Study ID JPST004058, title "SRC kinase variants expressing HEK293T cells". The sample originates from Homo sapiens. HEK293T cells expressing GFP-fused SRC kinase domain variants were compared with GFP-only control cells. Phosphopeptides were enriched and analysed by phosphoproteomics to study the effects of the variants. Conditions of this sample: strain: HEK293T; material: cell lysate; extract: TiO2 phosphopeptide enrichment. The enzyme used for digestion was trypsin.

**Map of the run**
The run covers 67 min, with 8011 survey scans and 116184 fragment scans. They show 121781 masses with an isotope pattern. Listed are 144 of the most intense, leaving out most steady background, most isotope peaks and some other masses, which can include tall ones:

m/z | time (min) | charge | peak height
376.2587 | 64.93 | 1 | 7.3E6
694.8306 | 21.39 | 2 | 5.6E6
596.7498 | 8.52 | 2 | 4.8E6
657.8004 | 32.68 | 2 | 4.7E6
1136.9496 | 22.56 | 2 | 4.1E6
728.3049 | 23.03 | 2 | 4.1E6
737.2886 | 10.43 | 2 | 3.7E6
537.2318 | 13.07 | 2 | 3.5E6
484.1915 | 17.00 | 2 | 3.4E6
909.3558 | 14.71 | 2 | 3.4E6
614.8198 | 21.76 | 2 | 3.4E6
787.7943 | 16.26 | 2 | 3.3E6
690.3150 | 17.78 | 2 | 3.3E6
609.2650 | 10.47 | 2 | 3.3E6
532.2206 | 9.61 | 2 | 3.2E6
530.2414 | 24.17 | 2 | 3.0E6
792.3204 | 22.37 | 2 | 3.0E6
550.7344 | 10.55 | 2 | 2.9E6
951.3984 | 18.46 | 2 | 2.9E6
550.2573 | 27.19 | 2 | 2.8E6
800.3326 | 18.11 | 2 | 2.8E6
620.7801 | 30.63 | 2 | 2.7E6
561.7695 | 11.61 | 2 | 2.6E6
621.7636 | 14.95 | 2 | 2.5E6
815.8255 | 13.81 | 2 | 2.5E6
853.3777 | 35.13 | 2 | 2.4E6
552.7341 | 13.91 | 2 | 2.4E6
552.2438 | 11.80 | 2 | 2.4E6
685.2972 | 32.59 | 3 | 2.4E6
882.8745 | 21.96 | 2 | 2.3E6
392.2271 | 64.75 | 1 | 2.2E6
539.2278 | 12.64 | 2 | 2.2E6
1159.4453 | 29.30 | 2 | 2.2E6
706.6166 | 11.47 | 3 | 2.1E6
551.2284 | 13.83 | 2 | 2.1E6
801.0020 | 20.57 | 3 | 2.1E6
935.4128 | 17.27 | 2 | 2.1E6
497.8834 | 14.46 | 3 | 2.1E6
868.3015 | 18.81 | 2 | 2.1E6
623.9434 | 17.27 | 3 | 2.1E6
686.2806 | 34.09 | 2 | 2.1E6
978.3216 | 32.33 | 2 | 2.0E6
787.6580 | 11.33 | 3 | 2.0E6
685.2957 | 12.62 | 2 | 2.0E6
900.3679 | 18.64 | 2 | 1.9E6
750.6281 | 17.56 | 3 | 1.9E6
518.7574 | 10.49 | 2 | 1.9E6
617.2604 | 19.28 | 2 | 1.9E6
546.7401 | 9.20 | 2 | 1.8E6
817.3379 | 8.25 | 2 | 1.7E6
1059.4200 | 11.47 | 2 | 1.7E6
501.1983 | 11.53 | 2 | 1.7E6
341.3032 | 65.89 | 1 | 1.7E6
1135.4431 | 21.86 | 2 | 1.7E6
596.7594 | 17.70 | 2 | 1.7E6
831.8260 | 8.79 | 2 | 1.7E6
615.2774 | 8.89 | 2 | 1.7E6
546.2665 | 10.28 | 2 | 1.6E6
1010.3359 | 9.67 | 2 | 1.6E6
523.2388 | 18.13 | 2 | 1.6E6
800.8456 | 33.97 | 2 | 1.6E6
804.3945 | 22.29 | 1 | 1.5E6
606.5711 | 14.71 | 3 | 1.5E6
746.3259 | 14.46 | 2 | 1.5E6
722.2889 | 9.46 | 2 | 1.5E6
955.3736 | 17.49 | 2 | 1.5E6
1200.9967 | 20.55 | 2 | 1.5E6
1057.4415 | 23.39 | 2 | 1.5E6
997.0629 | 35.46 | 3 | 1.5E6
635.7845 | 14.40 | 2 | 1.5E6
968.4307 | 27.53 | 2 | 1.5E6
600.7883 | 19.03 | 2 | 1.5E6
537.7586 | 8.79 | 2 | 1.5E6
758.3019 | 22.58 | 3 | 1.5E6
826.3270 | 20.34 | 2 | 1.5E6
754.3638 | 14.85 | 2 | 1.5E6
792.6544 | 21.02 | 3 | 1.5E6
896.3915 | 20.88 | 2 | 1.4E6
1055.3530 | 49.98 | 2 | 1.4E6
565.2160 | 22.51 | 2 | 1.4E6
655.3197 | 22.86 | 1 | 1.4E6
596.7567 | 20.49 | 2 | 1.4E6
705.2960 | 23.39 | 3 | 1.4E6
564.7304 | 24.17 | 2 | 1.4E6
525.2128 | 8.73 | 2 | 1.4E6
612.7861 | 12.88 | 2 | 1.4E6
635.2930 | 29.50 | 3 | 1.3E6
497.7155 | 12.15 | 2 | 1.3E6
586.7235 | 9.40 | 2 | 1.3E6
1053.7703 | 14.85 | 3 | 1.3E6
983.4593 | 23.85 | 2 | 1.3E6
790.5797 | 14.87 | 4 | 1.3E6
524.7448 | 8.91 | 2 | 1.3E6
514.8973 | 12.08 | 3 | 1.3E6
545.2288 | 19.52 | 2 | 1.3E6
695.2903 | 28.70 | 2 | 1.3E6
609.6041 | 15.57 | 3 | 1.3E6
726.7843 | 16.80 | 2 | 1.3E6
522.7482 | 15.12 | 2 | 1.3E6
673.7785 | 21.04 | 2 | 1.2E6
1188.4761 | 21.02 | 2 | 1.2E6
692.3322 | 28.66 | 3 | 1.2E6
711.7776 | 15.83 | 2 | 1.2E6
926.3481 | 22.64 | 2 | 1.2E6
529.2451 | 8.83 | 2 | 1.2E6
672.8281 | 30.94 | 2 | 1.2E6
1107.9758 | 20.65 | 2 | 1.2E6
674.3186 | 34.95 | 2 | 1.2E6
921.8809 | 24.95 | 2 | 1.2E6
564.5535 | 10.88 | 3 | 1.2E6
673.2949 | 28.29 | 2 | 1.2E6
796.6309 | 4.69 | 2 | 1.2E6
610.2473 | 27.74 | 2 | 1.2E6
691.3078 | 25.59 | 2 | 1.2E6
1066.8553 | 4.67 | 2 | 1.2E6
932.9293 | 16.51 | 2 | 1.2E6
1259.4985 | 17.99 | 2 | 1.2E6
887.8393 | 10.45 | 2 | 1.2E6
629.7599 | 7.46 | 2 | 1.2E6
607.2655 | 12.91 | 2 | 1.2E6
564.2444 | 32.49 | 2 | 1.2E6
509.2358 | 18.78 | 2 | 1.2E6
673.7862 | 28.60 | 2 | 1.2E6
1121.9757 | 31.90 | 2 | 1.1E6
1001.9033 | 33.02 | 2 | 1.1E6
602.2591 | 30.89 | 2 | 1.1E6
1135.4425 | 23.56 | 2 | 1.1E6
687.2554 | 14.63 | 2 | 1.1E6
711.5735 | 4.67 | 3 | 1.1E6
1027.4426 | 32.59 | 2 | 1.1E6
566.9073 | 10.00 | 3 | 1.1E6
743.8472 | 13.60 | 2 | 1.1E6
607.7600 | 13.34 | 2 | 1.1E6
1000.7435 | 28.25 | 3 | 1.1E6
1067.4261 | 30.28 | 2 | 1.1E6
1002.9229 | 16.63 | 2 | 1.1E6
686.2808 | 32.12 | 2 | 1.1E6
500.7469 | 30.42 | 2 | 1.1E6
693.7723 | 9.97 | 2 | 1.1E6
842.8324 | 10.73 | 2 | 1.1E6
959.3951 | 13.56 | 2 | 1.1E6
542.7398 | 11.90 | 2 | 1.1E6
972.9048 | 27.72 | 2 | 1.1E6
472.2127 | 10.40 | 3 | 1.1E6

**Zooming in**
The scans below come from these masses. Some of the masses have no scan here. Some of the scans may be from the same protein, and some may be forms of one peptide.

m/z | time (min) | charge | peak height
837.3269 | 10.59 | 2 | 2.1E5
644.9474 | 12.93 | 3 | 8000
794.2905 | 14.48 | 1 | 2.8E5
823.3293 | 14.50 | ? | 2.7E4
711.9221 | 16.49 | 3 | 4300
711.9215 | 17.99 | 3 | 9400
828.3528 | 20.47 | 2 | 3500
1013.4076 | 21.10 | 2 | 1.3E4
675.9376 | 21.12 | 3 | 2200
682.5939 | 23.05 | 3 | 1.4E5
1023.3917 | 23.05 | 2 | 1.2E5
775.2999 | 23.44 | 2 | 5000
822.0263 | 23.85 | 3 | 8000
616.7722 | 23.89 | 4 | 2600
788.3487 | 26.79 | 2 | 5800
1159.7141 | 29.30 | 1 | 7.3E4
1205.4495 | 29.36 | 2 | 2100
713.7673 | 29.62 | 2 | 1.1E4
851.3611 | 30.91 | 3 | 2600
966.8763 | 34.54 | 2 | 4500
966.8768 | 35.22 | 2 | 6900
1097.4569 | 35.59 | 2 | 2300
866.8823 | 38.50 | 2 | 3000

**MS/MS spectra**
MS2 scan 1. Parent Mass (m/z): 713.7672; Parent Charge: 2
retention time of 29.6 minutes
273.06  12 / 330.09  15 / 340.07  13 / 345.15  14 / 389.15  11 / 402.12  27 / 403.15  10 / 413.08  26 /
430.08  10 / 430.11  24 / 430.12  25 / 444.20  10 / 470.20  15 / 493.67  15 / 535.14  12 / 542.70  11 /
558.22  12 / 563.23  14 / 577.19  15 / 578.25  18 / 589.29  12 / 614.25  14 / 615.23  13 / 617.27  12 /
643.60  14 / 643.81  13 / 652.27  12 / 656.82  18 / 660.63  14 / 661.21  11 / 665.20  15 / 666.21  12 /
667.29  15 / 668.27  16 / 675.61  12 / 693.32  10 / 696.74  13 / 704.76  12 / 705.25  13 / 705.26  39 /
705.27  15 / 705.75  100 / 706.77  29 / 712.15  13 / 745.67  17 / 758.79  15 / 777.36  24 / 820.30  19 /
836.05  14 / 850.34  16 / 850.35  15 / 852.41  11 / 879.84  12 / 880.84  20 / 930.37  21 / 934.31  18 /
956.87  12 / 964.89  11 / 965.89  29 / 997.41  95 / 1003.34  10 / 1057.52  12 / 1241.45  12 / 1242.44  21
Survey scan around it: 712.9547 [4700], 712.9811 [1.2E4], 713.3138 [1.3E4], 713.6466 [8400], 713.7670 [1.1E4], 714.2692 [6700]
Fragment assignments:
402.12 a(2)
430.12 b(2)
577.19 b(3)
704.76 prec-H2O++
705.25 prec-NH3++
850.35 y(7)
934.31 b(6)
997.41 y(8)
1003.34 b(7)-H2O
Top hit: WY[Phospho]FNQDSAC[Carbamidomethyl]R, 90%
Protein: HAUS augmin-like complex subunit 8 (HAUS8, Q9BT25)

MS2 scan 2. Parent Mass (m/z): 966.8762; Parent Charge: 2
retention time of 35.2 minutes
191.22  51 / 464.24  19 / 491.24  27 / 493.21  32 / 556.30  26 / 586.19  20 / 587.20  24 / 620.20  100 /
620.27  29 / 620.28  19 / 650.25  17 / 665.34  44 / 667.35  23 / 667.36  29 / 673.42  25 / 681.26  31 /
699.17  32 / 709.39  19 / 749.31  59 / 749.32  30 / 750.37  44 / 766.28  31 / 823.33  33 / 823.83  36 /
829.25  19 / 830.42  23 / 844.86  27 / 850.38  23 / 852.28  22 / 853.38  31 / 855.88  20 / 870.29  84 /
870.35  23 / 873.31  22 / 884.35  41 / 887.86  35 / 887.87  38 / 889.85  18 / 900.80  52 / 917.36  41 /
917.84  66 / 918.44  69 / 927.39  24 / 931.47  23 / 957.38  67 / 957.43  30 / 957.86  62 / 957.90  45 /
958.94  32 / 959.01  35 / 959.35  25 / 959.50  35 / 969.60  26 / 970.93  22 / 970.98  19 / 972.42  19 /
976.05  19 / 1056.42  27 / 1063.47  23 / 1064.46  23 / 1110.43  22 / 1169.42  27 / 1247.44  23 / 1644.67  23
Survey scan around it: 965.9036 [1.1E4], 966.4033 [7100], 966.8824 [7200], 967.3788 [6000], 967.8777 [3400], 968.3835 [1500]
Fragment assignments:
491.24 b(4)
620.20 y(4)
620.28 b(5)
749.32 b(6)
852.28 y(6)-H2O
870.29 y(6)
917.36 y(13)++
957.86 prec-H2O++
1063.47 b(8)
Top hit: VPMYEEQWSYY[Phospho]DDK, 85% / VPMYEEQWSY[Phospho]YDDK, 5%
Protein: Tight junction protein 1 (TJP1, Q07157)

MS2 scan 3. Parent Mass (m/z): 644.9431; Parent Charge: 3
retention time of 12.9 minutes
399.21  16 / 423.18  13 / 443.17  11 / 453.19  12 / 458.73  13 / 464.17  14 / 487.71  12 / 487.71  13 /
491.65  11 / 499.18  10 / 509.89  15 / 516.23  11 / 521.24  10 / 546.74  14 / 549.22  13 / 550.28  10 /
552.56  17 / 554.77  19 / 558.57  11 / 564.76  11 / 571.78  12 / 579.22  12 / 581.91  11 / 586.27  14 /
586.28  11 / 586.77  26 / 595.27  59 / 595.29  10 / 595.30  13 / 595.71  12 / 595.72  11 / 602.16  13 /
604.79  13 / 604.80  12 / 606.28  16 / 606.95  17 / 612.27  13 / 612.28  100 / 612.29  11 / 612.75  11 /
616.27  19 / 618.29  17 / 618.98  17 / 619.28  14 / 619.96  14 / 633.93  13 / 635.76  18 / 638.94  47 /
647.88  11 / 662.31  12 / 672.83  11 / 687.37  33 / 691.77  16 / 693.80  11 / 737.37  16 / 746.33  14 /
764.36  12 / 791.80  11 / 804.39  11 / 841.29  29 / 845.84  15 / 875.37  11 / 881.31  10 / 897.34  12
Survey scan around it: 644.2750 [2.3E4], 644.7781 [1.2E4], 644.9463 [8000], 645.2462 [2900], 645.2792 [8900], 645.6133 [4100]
Fragment assignments:
453.19 b(8)-NH3++
612.28 prec-H3PO4+++
638.94 prec-H2O+++
737.37 b(7)-H2O
746.33 y(5)
Top hit: RSSLSSHS[Phospho]HQSQIY[Phospho]R, 20% / RSSLSS[Phospho]HSHQSQIY[Phospho]R, 10% / RSSLS[Phospho]SHSHQSQIY[Phospho]R, 5% / RSSLSSHS[Phospho]HQS[Phospho]QIYR, 5%
Protein: Protein transport protein Sec16A (SEC16A, O15027), if the peptide is right

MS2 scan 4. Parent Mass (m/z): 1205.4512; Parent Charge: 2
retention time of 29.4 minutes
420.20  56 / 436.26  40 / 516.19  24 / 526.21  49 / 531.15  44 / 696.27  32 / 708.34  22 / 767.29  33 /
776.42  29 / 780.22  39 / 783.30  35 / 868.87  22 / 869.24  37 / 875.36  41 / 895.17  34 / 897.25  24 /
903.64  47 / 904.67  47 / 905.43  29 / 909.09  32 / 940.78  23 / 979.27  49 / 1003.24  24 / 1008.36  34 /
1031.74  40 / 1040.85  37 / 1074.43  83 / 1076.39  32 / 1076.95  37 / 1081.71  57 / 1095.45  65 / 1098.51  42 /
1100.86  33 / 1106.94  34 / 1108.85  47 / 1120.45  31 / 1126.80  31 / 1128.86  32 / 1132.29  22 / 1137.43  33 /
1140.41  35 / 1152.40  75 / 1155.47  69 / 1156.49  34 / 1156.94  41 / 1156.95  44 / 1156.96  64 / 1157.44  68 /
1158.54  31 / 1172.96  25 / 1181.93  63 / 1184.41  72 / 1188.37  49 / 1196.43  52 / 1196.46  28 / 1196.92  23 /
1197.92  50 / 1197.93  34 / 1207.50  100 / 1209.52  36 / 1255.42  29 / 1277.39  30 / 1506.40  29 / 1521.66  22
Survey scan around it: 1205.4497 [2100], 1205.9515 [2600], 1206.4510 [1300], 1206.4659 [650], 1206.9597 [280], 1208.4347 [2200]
Fragment assignments:
696.27 b(6)
783.30 b(7)
1074.43 b(9)
1155.47 y(11)
1157.44 b(10)-H3PO4
1196.46 prec-H2O++
1196.92 prec-NH3++
1255.42 b(10)
Top hit: GSDYSWSYQT[Phospho]PPSS[Phospho]PSSSSSR, 15% / GSDYSWSYQT[Phospho]PPSSPSSSSS[Phospho]R, 10% / GSDYSWSYQT[Phospho]PPSSPSSS[Phospho]SSR, 10% / GSDYSWSYQT[Phospho]PPSSPSSSS[Phospho]SR, 5%
Protein: Protein MTSS 2 (MTSS2, Q765P7), if the peptide is right

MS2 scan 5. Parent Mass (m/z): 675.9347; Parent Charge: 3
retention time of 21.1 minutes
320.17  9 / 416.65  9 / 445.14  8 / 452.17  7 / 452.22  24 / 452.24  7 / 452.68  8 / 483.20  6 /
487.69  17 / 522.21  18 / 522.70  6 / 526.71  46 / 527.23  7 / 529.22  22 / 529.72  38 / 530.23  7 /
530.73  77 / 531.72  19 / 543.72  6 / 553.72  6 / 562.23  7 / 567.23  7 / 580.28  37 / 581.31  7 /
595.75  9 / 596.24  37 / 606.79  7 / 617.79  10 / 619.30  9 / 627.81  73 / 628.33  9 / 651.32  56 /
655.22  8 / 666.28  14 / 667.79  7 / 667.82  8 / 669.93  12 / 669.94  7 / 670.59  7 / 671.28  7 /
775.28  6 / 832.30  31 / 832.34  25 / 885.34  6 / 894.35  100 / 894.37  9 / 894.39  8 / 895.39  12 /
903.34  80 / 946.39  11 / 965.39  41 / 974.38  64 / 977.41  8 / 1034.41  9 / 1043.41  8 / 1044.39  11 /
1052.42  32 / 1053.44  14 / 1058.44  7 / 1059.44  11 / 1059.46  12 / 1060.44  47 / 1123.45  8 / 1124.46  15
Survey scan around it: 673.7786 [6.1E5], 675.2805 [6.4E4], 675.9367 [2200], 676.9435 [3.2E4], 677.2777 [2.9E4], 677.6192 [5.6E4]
Fragment assignments:
320.17 b(2)
416.65 b(6)++
452.17 b(7)++
452.22 y(3)
483.20 y(7)++
487.69 b(8)++
522.21 b(9)-H2O++
522.70 b(9)-NH3++
526.71 y(8)++
553.72 y(9)-NH3++
562.23 y(9)++
580.28 y(4)
651.32 y(5)
669.93 prec-H2O+++
775.28 b(5)
832.30 b(6)
885.34 b(7)-H2O
894.35 y(6)
903.34 b(7)
965.39 y(7)
974.38 b(8)
1034.41 y(8)-H2O
1043.41 b(9)-H2O
1044.39 b(9)-NH3
1052.42 y(8)
1123.45 y(9)
Top hit: YRPY[Phospho]DGAASAY[Phospho]AQNYR, 80% / Y[Phospho]RPYDGAASAY[Phospho]AQNYR, 20%
Protein: Protein transport protein Sec16A (SEC16A, O15027)

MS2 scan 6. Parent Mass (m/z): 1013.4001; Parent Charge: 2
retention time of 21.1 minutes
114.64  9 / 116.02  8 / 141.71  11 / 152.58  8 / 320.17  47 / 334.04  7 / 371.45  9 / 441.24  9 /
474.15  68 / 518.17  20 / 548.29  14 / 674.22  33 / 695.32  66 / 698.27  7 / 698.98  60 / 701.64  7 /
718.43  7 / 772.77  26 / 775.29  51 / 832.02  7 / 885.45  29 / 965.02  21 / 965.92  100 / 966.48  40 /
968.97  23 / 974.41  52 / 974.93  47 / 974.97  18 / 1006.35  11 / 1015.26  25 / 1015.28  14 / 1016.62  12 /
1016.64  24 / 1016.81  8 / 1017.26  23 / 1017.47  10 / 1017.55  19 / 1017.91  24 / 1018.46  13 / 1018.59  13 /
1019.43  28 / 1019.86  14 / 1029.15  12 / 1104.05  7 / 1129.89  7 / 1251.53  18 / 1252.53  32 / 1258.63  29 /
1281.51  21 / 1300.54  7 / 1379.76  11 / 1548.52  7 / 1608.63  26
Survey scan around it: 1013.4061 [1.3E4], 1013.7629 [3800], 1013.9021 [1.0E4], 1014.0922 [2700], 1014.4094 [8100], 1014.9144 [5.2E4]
Fragment assignments:
320.17 b(2)
775.29 b(5)
1251.53 y(11)
1608.63 b(14)
Top hit: YRPY[Phospho]DGAASAYAQNY[Phospho]R, 15% / YRPY[Phospho]DGAAS[Phospho]AYAQNYR, 15% / YRPYDGAAS[Phospho]AY[Phospho]AQNYR, 10% / YRPY[Phospho]DGAASAY[Phospho]AQNYR, 10%
Protein: Protein transport protein Sec16A (SEC16A, O15027), if the peptide is right

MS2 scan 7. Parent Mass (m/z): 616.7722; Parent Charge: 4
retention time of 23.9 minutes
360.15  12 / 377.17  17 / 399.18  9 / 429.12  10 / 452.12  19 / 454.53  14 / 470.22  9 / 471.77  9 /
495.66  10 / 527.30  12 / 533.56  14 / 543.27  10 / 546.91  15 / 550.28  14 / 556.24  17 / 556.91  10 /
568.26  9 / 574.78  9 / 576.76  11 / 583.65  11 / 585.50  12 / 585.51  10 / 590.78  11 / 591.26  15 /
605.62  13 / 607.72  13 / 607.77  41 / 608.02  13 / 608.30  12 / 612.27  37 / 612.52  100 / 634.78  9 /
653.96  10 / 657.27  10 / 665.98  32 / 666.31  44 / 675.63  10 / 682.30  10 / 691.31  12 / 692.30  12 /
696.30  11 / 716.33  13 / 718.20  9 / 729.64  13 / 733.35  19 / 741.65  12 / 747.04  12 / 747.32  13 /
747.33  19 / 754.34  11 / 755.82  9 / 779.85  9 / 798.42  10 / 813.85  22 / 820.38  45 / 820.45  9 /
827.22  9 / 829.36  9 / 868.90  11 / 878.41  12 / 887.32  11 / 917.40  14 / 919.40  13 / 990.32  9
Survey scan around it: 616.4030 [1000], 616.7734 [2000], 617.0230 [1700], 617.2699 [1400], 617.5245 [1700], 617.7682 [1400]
Fragment assignments:
360.15 y(3)-NH3
377.17 y(3)
452.12 b(3)-NH3
470.22 y(8)-H2O++
591.26 y(10)-H2O++
612.27 prec-H2O++++
612.52 prec-NH3++++
665.98 y(17)+++
666.31 y(17)+++ iso1
716.33 y(6)-NH3
733.35 y(6)
779.85 y(13)++
813.85 b(13)-H2O++
820.38 y(7)
Top hit: QPY[Phospho]PSRPPFDNQHSQDLDSR, 85%
Protein: Tight junction protein 1 (TJP1, Q07157)

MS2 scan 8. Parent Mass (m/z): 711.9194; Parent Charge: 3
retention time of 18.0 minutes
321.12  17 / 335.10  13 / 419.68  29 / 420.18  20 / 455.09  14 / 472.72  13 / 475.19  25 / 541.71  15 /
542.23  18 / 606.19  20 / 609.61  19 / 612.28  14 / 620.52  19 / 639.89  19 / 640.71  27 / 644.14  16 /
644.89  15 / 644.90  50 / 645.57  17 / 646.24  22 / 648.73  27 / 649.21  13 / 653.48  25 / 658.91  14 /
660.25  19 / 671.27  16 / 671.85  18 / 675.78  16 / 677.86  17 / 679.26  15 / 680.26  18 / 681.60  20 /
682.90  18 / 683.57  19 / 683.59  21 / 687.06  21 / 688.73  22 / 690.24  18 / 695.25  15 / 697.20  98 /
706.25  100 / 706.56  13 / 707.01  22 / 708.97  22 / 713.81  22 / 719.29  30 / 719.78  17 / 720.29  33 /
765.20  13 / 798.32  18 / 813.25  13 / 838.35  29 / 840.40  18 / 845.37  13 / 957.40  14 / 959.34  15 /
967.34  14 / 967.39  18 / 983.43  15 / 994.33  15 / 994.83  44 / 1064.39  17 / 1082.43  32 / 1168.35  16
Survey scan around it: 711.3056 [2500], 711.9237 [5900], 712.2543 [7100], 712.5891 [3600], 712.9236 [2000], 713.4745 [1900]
Fragment assignments:
321.12 b(3)-H2O
419.68 y(5)++
475.19 y(6)-H2O++
541.71 y(7)++
644.90 y(13)+++
679.26 prec-H3PO4+++
697.20 b(5)
706.25 prec-NH3+++
719.29 y(10)++
838.35 y(5)
967.39 y(6)
994.33 b(14)++
1064.39 y(7)-H2O
1082.43 y(7)
Top hit: SNHY[Phospho]DPEEDEEY[Phospho]YRK, 55% / SNHY[Phospho]DPEEDEEYY[Phospho]RK, 25%
Protein: Tight junction protein 1 (TJP1, Q07157)

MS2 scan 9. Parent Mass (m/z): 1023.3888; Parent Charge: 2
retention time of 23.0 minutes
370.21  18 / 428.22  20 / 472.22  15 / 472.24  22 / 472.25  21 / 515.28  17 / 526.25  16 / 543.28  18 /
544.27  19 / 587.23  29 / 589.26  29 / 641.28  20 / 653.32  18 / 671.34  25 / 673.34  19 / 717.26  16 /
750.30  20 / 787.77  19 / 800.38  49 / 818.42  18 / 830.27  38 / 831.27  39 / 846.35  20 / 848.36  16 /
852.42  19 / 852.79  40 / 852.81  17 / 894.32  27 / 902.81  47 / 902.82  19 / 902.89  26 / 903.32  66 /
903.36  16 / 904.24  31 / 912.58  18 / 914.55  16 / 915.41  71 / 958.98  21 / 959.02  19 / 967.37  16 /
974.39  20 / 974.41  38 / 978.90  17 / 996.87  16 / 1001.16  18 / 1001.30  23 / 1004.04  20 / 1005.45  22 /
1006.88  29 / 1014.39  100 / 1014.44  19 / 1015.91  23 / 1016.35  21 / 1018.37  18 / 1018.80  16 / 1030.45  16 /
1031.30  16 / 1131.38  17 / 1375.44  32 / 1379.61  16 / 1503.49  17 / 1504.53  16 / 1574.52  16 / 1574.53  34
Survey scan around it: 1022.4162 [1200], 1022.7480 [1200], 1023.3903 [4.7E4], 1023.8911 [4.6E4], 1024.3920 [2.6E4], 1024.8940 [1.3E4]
Fragment assignments:
472.22 y(3)
472.24 b(4)
515.28 a(5)
526.25 b(5)-NH3
543.28 b(5)
587.23 y(4)
653.32 b(6)-H2O
671.34 b(6)
787.77 y(11)++
800.38 b(7)
830.27 y(5)
831.27 y(5) iso1
894.32 y(13)-NH3++
902.81 y(13)++
903.32 y(13)++ iso1
915.41 b(8)
974.41 prec-H3PO4++
1014.39 prec-H2O++
1016.35 y(6)
1030.45 b(9)
1131.38 y(7)
1375.44 y(9)
1503.49 y(10)
1574.53 y(11)
Top hit: LQTEAQEDDWY[Phospho]DC[Carbamidomethyl]HR, 99%
Protein: Probable ATP-dependent RNA helicase DDX20 (DDX20, Q9UHI6)

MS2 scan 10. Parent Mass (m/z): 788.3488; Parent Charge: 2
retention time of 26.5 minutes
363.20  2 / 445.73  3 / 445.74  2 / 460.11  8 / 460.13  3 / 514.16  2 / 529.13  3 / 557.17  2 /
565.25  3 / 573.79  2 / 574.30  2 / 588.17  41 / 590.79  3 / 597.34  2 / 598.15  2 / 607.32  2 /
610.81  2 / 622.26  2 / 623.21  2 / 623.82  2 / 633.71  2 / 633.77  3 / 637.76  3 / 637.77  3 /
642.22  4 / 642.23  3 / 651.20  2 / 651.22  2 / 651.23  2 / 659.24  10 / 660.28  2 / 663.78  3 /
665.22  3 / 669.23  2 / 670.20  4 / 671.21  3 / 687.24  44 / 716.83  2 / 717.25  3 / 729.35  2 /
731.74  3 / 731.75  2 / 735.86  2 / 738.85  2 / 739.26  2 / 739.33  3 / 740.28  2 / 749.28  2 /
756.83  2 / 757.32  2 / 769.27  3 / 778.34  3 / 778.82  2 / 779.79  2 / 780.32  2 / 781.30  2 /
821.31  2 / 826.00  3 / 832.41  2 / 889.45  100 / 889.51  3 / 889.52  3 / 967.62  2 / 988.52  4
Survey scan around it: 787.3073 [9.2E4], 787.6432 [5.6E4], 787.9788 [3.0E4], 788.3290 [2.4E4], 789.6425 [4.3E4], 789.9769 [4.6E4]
Fragment assignments:
363.20 y(3)
460.11 b(3)
588.17 b(4)
659.24 a(5)
669.23 b(5)-H2O
687.24 b(5)
889.45 y(8)
988.52 y(9)
Top hit: SY[Phospho]EQVPPQGFTSR, 90%
Protein: Tight junction protein 1 (TJP1, Q07157)

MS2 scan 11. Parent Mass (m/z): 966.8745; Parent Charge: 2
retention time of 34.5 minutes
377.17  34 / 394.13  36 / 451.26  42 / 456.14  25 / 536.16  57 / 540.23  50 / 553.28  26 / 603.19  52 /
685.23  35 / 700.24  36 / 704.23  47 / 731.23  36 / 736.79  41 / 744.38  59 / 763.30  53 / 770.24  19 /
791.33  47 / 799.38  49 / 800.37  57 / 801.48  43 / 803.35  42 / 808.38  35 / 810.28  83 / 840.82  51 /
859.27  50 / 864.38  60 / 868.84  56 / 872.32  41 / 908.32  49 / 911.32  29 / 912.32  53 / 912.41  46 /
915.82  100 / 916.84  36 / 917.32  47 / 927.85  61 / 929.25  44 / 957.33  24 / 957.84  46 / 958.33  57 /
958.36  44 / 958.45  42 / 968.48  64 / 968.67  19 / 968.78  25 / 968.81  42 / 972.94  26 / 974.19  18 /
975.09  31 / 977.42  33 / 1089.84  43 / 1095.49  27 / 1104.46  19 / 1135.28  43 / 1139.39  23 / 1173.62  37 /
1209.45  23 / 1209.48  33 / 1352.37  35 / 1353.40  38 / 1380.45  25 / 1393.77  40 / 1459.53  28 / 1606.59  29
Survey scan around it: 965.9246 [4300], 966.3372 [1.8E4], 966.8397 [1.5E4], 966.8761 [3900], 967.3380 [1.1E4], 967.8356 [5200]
Fragment assignments:
377.17 y(3)
540.23 y(4)
700.24 b(5)
908.32 y(13)-H2O++
917.32 y(13)++
957.33 b(7)
958.36 prec-NH3++
1104.46 y(8)
Top hit: VPMY[Phospho]EEQWSYYDDK, 90%
Protein: Tight junction protein 1 (TJP1, Q07157)

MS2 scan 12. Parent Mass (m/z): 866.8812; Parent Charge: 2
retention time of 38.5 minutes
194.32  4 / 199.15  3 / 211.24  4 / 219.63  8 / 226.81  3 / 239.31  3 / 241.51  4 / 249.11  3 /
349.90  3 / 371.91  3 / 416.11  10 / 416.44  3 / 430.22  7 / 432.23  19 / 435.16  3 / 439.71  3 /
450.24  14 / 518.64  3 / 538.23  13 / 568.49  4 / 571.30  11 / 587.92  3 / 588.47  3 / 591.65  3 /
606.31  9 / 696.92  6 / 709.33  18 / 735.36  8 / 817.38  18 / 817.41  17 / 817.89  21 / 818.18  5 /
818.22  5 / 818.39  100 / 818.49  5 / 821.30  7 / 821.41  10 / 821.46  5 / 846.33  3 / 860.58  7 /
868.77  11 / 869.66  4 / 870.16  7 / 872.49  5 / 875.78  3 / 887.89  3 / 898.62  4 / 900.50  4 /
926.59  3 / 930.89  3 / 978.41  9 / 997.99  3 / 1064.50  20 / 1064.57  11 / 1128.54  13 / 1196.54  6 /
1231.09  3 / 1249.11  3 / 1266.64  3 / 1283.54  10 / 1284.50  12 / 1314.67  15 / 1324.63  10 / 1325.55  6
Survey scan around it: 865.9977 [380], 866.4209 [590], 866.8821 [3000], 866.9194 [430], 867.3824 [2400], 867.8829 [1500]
Fragment assignments:
432.23 y(4)-H2O
450.24 y(4)
538.23 b(4)
709.33 b(12)-H3PO4++
817.89 prec-H3PO4++
821.41 y(7)
1064.50 y(9)
1283.54 b(10)
Top hit: KLS[Phospho]EMQDLEETMAK, 90%
Protein: Centrosomal protein of 135 kDa (CEP135, Q66GS9)

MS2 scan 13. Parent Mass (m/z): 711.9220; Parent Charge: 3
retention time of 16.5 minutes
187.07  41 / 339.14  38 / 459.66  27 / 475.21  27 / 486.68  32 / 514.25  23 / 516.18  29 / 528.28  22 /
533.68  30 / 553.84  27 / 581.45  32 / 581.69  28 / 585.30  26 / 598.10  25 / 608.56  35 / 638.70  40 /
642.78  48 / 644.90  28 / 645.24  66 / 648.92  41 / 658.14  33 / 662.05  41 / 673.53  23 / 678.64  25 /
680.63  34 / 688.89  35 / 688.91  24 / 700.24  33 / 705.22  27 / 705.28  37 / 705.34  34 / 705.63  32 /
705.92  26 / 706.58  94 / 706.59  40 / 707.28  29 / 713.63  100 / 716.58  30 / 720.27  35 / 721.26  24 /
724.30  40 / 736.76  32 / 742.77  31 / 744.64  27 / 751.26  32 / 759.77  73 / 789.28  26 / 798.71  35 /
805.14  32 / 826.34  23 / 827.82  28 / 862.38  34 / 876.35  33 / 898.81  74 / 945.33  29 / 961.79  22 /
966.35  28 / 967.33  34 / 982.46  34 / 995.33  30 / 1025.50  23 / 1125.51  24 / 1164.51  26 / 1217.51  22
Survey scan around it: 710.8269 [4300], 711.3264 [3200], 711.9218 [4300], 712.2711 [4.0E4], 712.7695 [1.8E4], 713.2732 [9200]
Fragment assignments:
339.14 b(3)
459.66 y(5)++
486.68 b(8)++
581.69 y(7)++
644.90 y(13)+++
705.92 prec-H2O+++
789.28 y(4)
Top hit: SNHYDPEEDEEY[Phospho]Y[Phospho]RK, 90%
Protein: Tight junction protein 1 (TJP1, Q07157)

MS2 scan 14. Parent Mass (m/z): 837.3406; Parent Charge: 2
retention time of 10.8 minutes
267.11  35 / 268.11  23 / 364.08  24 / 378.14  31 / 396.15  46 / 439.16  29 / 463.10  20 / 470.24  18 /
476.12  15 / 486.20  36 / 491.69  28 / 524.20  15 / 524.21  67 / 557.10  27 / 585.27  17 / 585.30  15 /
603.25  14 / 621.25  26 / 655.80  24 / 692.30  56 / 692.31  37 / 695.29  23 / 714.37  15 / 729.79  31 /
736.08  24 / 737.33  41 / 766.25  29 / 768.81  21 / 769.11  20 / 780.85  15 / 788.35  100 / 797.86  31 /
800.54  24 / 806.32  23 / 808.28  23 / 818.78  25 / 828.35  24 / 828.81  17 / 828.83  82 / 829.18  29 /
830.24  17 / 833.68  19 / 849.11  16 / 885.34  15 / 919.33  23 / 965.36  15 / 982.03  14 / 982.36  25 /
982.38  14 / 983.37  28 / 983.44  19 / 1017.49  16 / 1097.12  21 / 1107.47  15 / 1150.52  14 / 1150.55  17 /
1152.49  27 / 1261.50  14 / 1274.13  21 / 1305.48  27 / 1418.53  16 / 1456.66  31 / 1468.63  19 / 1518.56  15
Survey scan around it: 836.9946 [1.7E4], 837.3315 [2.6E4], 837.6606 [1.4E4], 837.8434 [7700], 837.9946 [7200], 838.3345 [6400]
Fragment assignments:
267.11 b(2)
378.14 b(3)-H2O
396.15 b(3)
470.24 y(4)
491.69 y(8)++
524.21 b(4)
585.27 y(5)
603.25 b(5)-H2O
621.25 b(5)
692.30 b(6)
695.29 y(12)-H2O++
768.81 y(13)++
788.35 prec-H3PO4++
828.35 prec-H2O++
828.83 prec-NH3++
965.36 y(8)-NH3
982.38 y(8)
1261.50 y(11)-NH3
1305.48 b(11)
Top hit: HEEQPAPGY[Phospho]DTHGR, 99%
Protein: Tight junction protein 1 (TJP1, Q07157)

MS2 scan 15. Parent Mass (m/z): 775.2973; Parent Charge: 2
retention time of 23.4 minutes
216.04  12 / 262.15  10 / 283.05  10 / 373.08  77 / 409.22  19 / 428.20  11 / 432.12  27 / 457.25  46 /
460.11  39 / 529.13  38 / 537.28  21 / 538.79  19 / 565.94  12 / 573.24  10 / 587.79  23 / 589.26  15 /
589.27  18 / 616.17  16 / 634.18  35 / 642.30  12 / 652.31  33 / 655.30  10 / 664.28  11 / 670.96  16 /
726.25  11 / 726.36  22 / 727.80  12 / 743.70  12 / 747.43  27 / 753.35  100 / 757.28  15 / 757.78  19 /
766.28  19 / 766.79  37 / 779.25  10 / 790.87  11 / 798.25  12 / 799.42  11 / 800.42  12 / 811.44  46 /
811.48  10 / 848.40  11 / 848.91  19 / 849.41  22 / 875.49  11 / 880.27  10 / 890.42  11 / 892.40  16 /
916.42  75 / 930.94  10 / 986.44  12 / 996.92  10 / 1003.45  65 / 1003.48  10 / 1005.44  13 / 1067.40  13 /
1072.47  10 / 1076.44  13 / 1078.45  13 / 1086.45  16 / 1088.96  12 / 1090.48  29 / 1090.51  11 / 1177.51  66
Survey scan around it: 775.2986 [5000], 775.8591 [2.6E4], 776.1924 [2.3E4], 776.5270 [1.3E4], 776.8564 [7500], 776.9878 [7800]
Fragment assignments:
262.15 y(2)
373.08 b(2)
409.22 y(3)
432.12 a(3)
460.11 b(3)
529.13 b(4)-H2O
537.28 y(4)
589.26 y(10)++
616.17 b(5)-H2O
634.18 b(5)
652.31 y(5)
753.35 y(6)
766.28 prec-H2O++
766.79 prec-NH3++
880.27 b(7)-H2O
916.42 y(7)
1003.45 y(8)
1072.47 y(9)-H2O
1090.48 y(9)
1177.51 y(10)
Top hit: Y[Phospho]ESSSYTDQFSR, 99%
Protein: Tight junction protein 1 (TJP1, Q07157)

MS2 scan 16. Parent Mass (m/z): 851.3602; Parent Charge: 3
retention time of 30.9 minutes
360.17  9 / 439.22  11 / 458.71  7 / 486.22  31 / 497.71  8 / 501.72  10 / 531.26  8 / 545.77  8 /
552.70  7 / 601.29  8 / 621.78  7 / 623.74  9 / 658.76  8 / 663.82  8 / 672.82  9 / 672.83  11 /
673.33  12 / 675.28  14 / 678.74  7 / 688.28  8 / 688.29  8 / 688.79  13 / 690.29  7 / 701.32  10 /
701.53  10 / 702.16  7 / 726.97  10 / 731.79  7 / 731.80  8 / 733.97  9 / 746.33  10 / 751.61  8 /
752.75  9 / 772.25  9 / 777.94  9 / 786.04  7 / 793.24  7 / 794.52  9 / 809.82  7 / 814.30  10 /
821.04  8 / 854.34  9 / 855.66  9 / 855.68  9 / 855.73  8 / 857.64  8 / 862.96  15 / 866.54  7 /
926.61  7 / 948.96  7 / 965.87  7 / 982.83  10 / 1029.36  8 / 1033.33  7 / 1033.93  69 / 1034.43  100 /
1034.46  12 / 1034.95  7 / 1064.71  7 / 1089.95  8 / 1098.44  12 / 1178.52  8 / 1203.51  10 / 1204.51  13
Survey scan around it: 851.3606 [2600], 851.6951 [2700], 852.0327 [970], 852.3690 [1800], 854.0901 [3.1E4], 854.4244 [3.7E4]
Fragment assignments:
458.71 y(7)++
486.22 b(4)
688.29 b(10)++
688.79 b(10)++ iso1
731.80 b(11)++
809.82 b(13)-H2O++
1033.93 y(16)++
1034.43 y(16)++ iso1
Top hit: DLEQPTY[Phospho]RYESSSYTDQFSR, 30% / DLEQPTYRY[Phospho]ESSSYTDQFSR, 20%
Protein: Tight junction protein 1 (TJP1, Q07157), if the peptide is right

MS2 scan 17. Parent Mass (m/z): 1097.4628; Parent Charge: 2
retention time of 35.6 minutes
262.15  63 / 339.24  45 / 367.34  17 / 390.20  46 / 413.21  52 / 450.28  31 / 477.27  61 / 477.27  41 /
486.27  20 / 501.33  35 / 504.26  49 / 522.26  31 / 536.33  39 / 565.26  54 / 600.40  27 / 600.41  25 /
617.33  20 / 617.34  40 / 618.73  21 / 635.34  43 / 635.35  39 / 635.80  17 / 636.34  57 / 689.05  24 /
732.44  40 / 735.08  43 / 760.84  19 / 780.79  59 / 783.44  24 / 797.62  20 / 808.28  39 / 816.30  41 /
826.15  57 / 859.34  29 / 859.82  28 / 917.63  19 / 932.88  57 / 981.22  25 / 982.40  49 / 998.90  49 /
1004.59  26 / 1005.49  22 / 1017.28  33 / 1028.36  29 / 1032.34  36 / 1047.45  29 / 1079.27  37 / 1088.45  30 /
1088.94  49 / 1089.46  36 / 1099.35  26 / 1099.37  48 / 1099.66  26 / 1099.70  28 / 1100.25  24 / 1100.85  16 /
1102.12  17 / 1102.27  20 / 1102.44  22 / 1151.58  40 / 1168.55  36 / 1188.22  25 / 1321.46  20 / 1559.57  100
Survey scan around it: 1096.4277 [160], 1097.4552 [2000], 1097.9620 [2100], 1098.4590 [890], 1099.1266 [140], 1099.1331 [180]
Fragment assignments:
262.15 y(2)
477.27 b(4)
565.26 y(5)
617.33 b(6)-H2O
635.34 b(6)
808.28 y(6)
859.34 y(15)++
1005.49 b(10)
1088.45 prec-H2O++
1088.94 prec-NH3++
1168.55 b(11)
1559.57 y(13)
Top hit: LSYLSAPGSEYSMY[Phospho]STDSR, 80% / LSYLSAPGSEY[Phospho]SMYSTDSR, 5%
Protein: Tight junction protein 1 (TJP1, Q07157)

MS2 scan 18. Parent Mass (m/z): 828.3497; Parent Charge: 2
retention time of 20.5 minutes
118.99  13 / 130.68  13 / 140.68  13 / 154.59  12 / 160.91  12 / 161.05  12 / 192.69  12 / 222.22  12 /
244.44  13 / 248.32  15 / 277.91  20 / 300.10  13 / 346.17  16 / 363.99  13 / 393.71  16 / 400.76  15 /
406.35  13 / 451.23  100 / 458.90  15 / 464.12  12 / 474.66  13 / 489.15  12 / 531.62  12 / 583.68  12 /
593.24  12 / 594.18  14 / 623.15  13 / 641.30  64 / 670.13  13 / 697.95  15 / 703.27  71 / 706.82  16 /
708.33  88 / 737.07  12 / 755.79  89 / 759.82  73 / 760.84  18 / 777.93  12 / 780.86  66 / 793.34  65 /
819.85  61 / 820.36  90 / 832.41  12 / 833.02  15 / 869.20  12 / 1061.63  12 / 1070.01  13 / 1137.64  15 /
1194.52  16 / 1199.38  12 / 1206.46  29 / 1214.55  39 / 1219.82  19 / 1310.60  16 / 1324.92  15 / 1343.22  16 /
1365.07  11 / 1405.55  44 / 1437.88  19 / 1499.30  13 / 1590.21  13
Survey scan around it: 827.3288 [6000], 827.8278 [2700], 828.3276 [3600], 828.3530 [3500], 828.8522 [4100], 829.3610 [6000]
Fragment assignments:
451.23 b(4)
641.30 y(5)
759.82 y(12)++
1405.55 y(11)
Top hit: HLAEHS[Phospho]PYYEAMK, 70% / HLAEHSPY[Phospho]YEAMK, 15% / HLAEHSPYY[Phospho]EAMK, 5%
Protein: Heat shock protein 75 kDa, mitochondrial (TRAP1, Q12931)

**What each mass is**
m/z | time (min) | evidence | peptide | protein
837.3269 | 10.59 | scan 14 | HEEQPAPGY[Phospho]DTHGR | TJP1
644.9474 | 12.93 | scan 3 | RSSLSSHS[Phospho]HQSQIY[Phospho]R (only a guess) | SEC16A, if the peptide is right
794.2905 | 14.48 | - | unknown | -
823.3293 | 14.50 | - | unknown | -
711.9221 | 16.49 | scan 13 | SNHYDPEEDEEY[Phospho]Y[Phospho]RK | TJP1
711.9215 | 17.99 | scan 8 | SNHY[Phospho]DPEEDEEY[Phospho]YRK (site uncertain) | TJP1
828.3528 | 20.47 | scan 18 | HLAEHS[Phospho]PYYEAMK (site uncertain) | TRAP1
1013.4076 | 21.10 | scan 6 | YRPY[Phospho]DGAASAYAQNY[Phospho]R (only a guess) | SEC16A, if the peptide is right
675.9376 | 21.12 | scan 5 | YRPY[Phospho]DGAASAY[Phospho]AQNYR (site uncertain) | SEC16A
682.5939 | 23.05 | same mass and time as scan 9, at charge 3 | LQTEAQEDDWY[Phospho]DC[Carbamidomethyl]HR | DDX20
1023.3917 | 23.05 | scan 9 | LQTEAQEDDWY[Phospho]DC[Carbamidomethyl]HR | DDX20
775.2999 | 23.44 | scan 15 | Y[Phospho]ESSSYTDQFSR | TJP1
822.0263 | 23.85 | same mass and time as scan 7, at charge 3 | QPY[Phospho]PSRPPFDNQHSQDLDSR | TJP1
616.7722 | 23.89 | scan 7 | QPY[Phospho]PSRPPFDNQHSQDLDSR | TJP1
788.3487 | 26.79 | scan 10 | SY[Phospho]EQVPPQGFTSR | TJP1
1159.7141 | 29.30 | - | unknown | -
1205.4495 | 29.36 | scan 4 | GSDYSWSYQT[Phospho]PPSS[Phospho]PSSSSSR (only a guess) | MTSS2, if the peptide is right
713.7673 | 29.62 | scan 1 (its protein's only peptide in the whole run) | WY[Phospho]FNQDSAC[Carbamidomethyl]R | HAUS8 (rests on one peptide)
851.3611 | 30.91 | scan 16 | DLEQPTY[Phospho]RYESSSYTDQFSR (only a guess) | TJP1, if the peptide is right
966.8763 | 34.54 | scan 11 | VPMY[Phospho]EEQWSYYDDK | TJP1
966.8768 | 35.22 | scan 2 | VPMYEEQWSYY[Phospho]DDK (site uncertain) | TJP1
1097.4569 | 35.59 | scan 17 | LSYLSAPGSEYSMY[Phospho]STDSR (site uncertain) | TJP1
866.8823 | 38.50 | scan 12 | KLS[Phospho]EMQDLEETMAK | CEP135

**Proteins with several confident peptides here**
- Scans 2, 7, 8, 10, 11, 13, 14, 15 and 17: 7 peptides of Tight junction protein 1 (TJP1, Q07157). These scans cover residues 820-838, 1061-1072, 1084-1117, 1157-1170, 1198-1210 and 1343-1357 of its 1748 residues. Scan 16 may belong here too.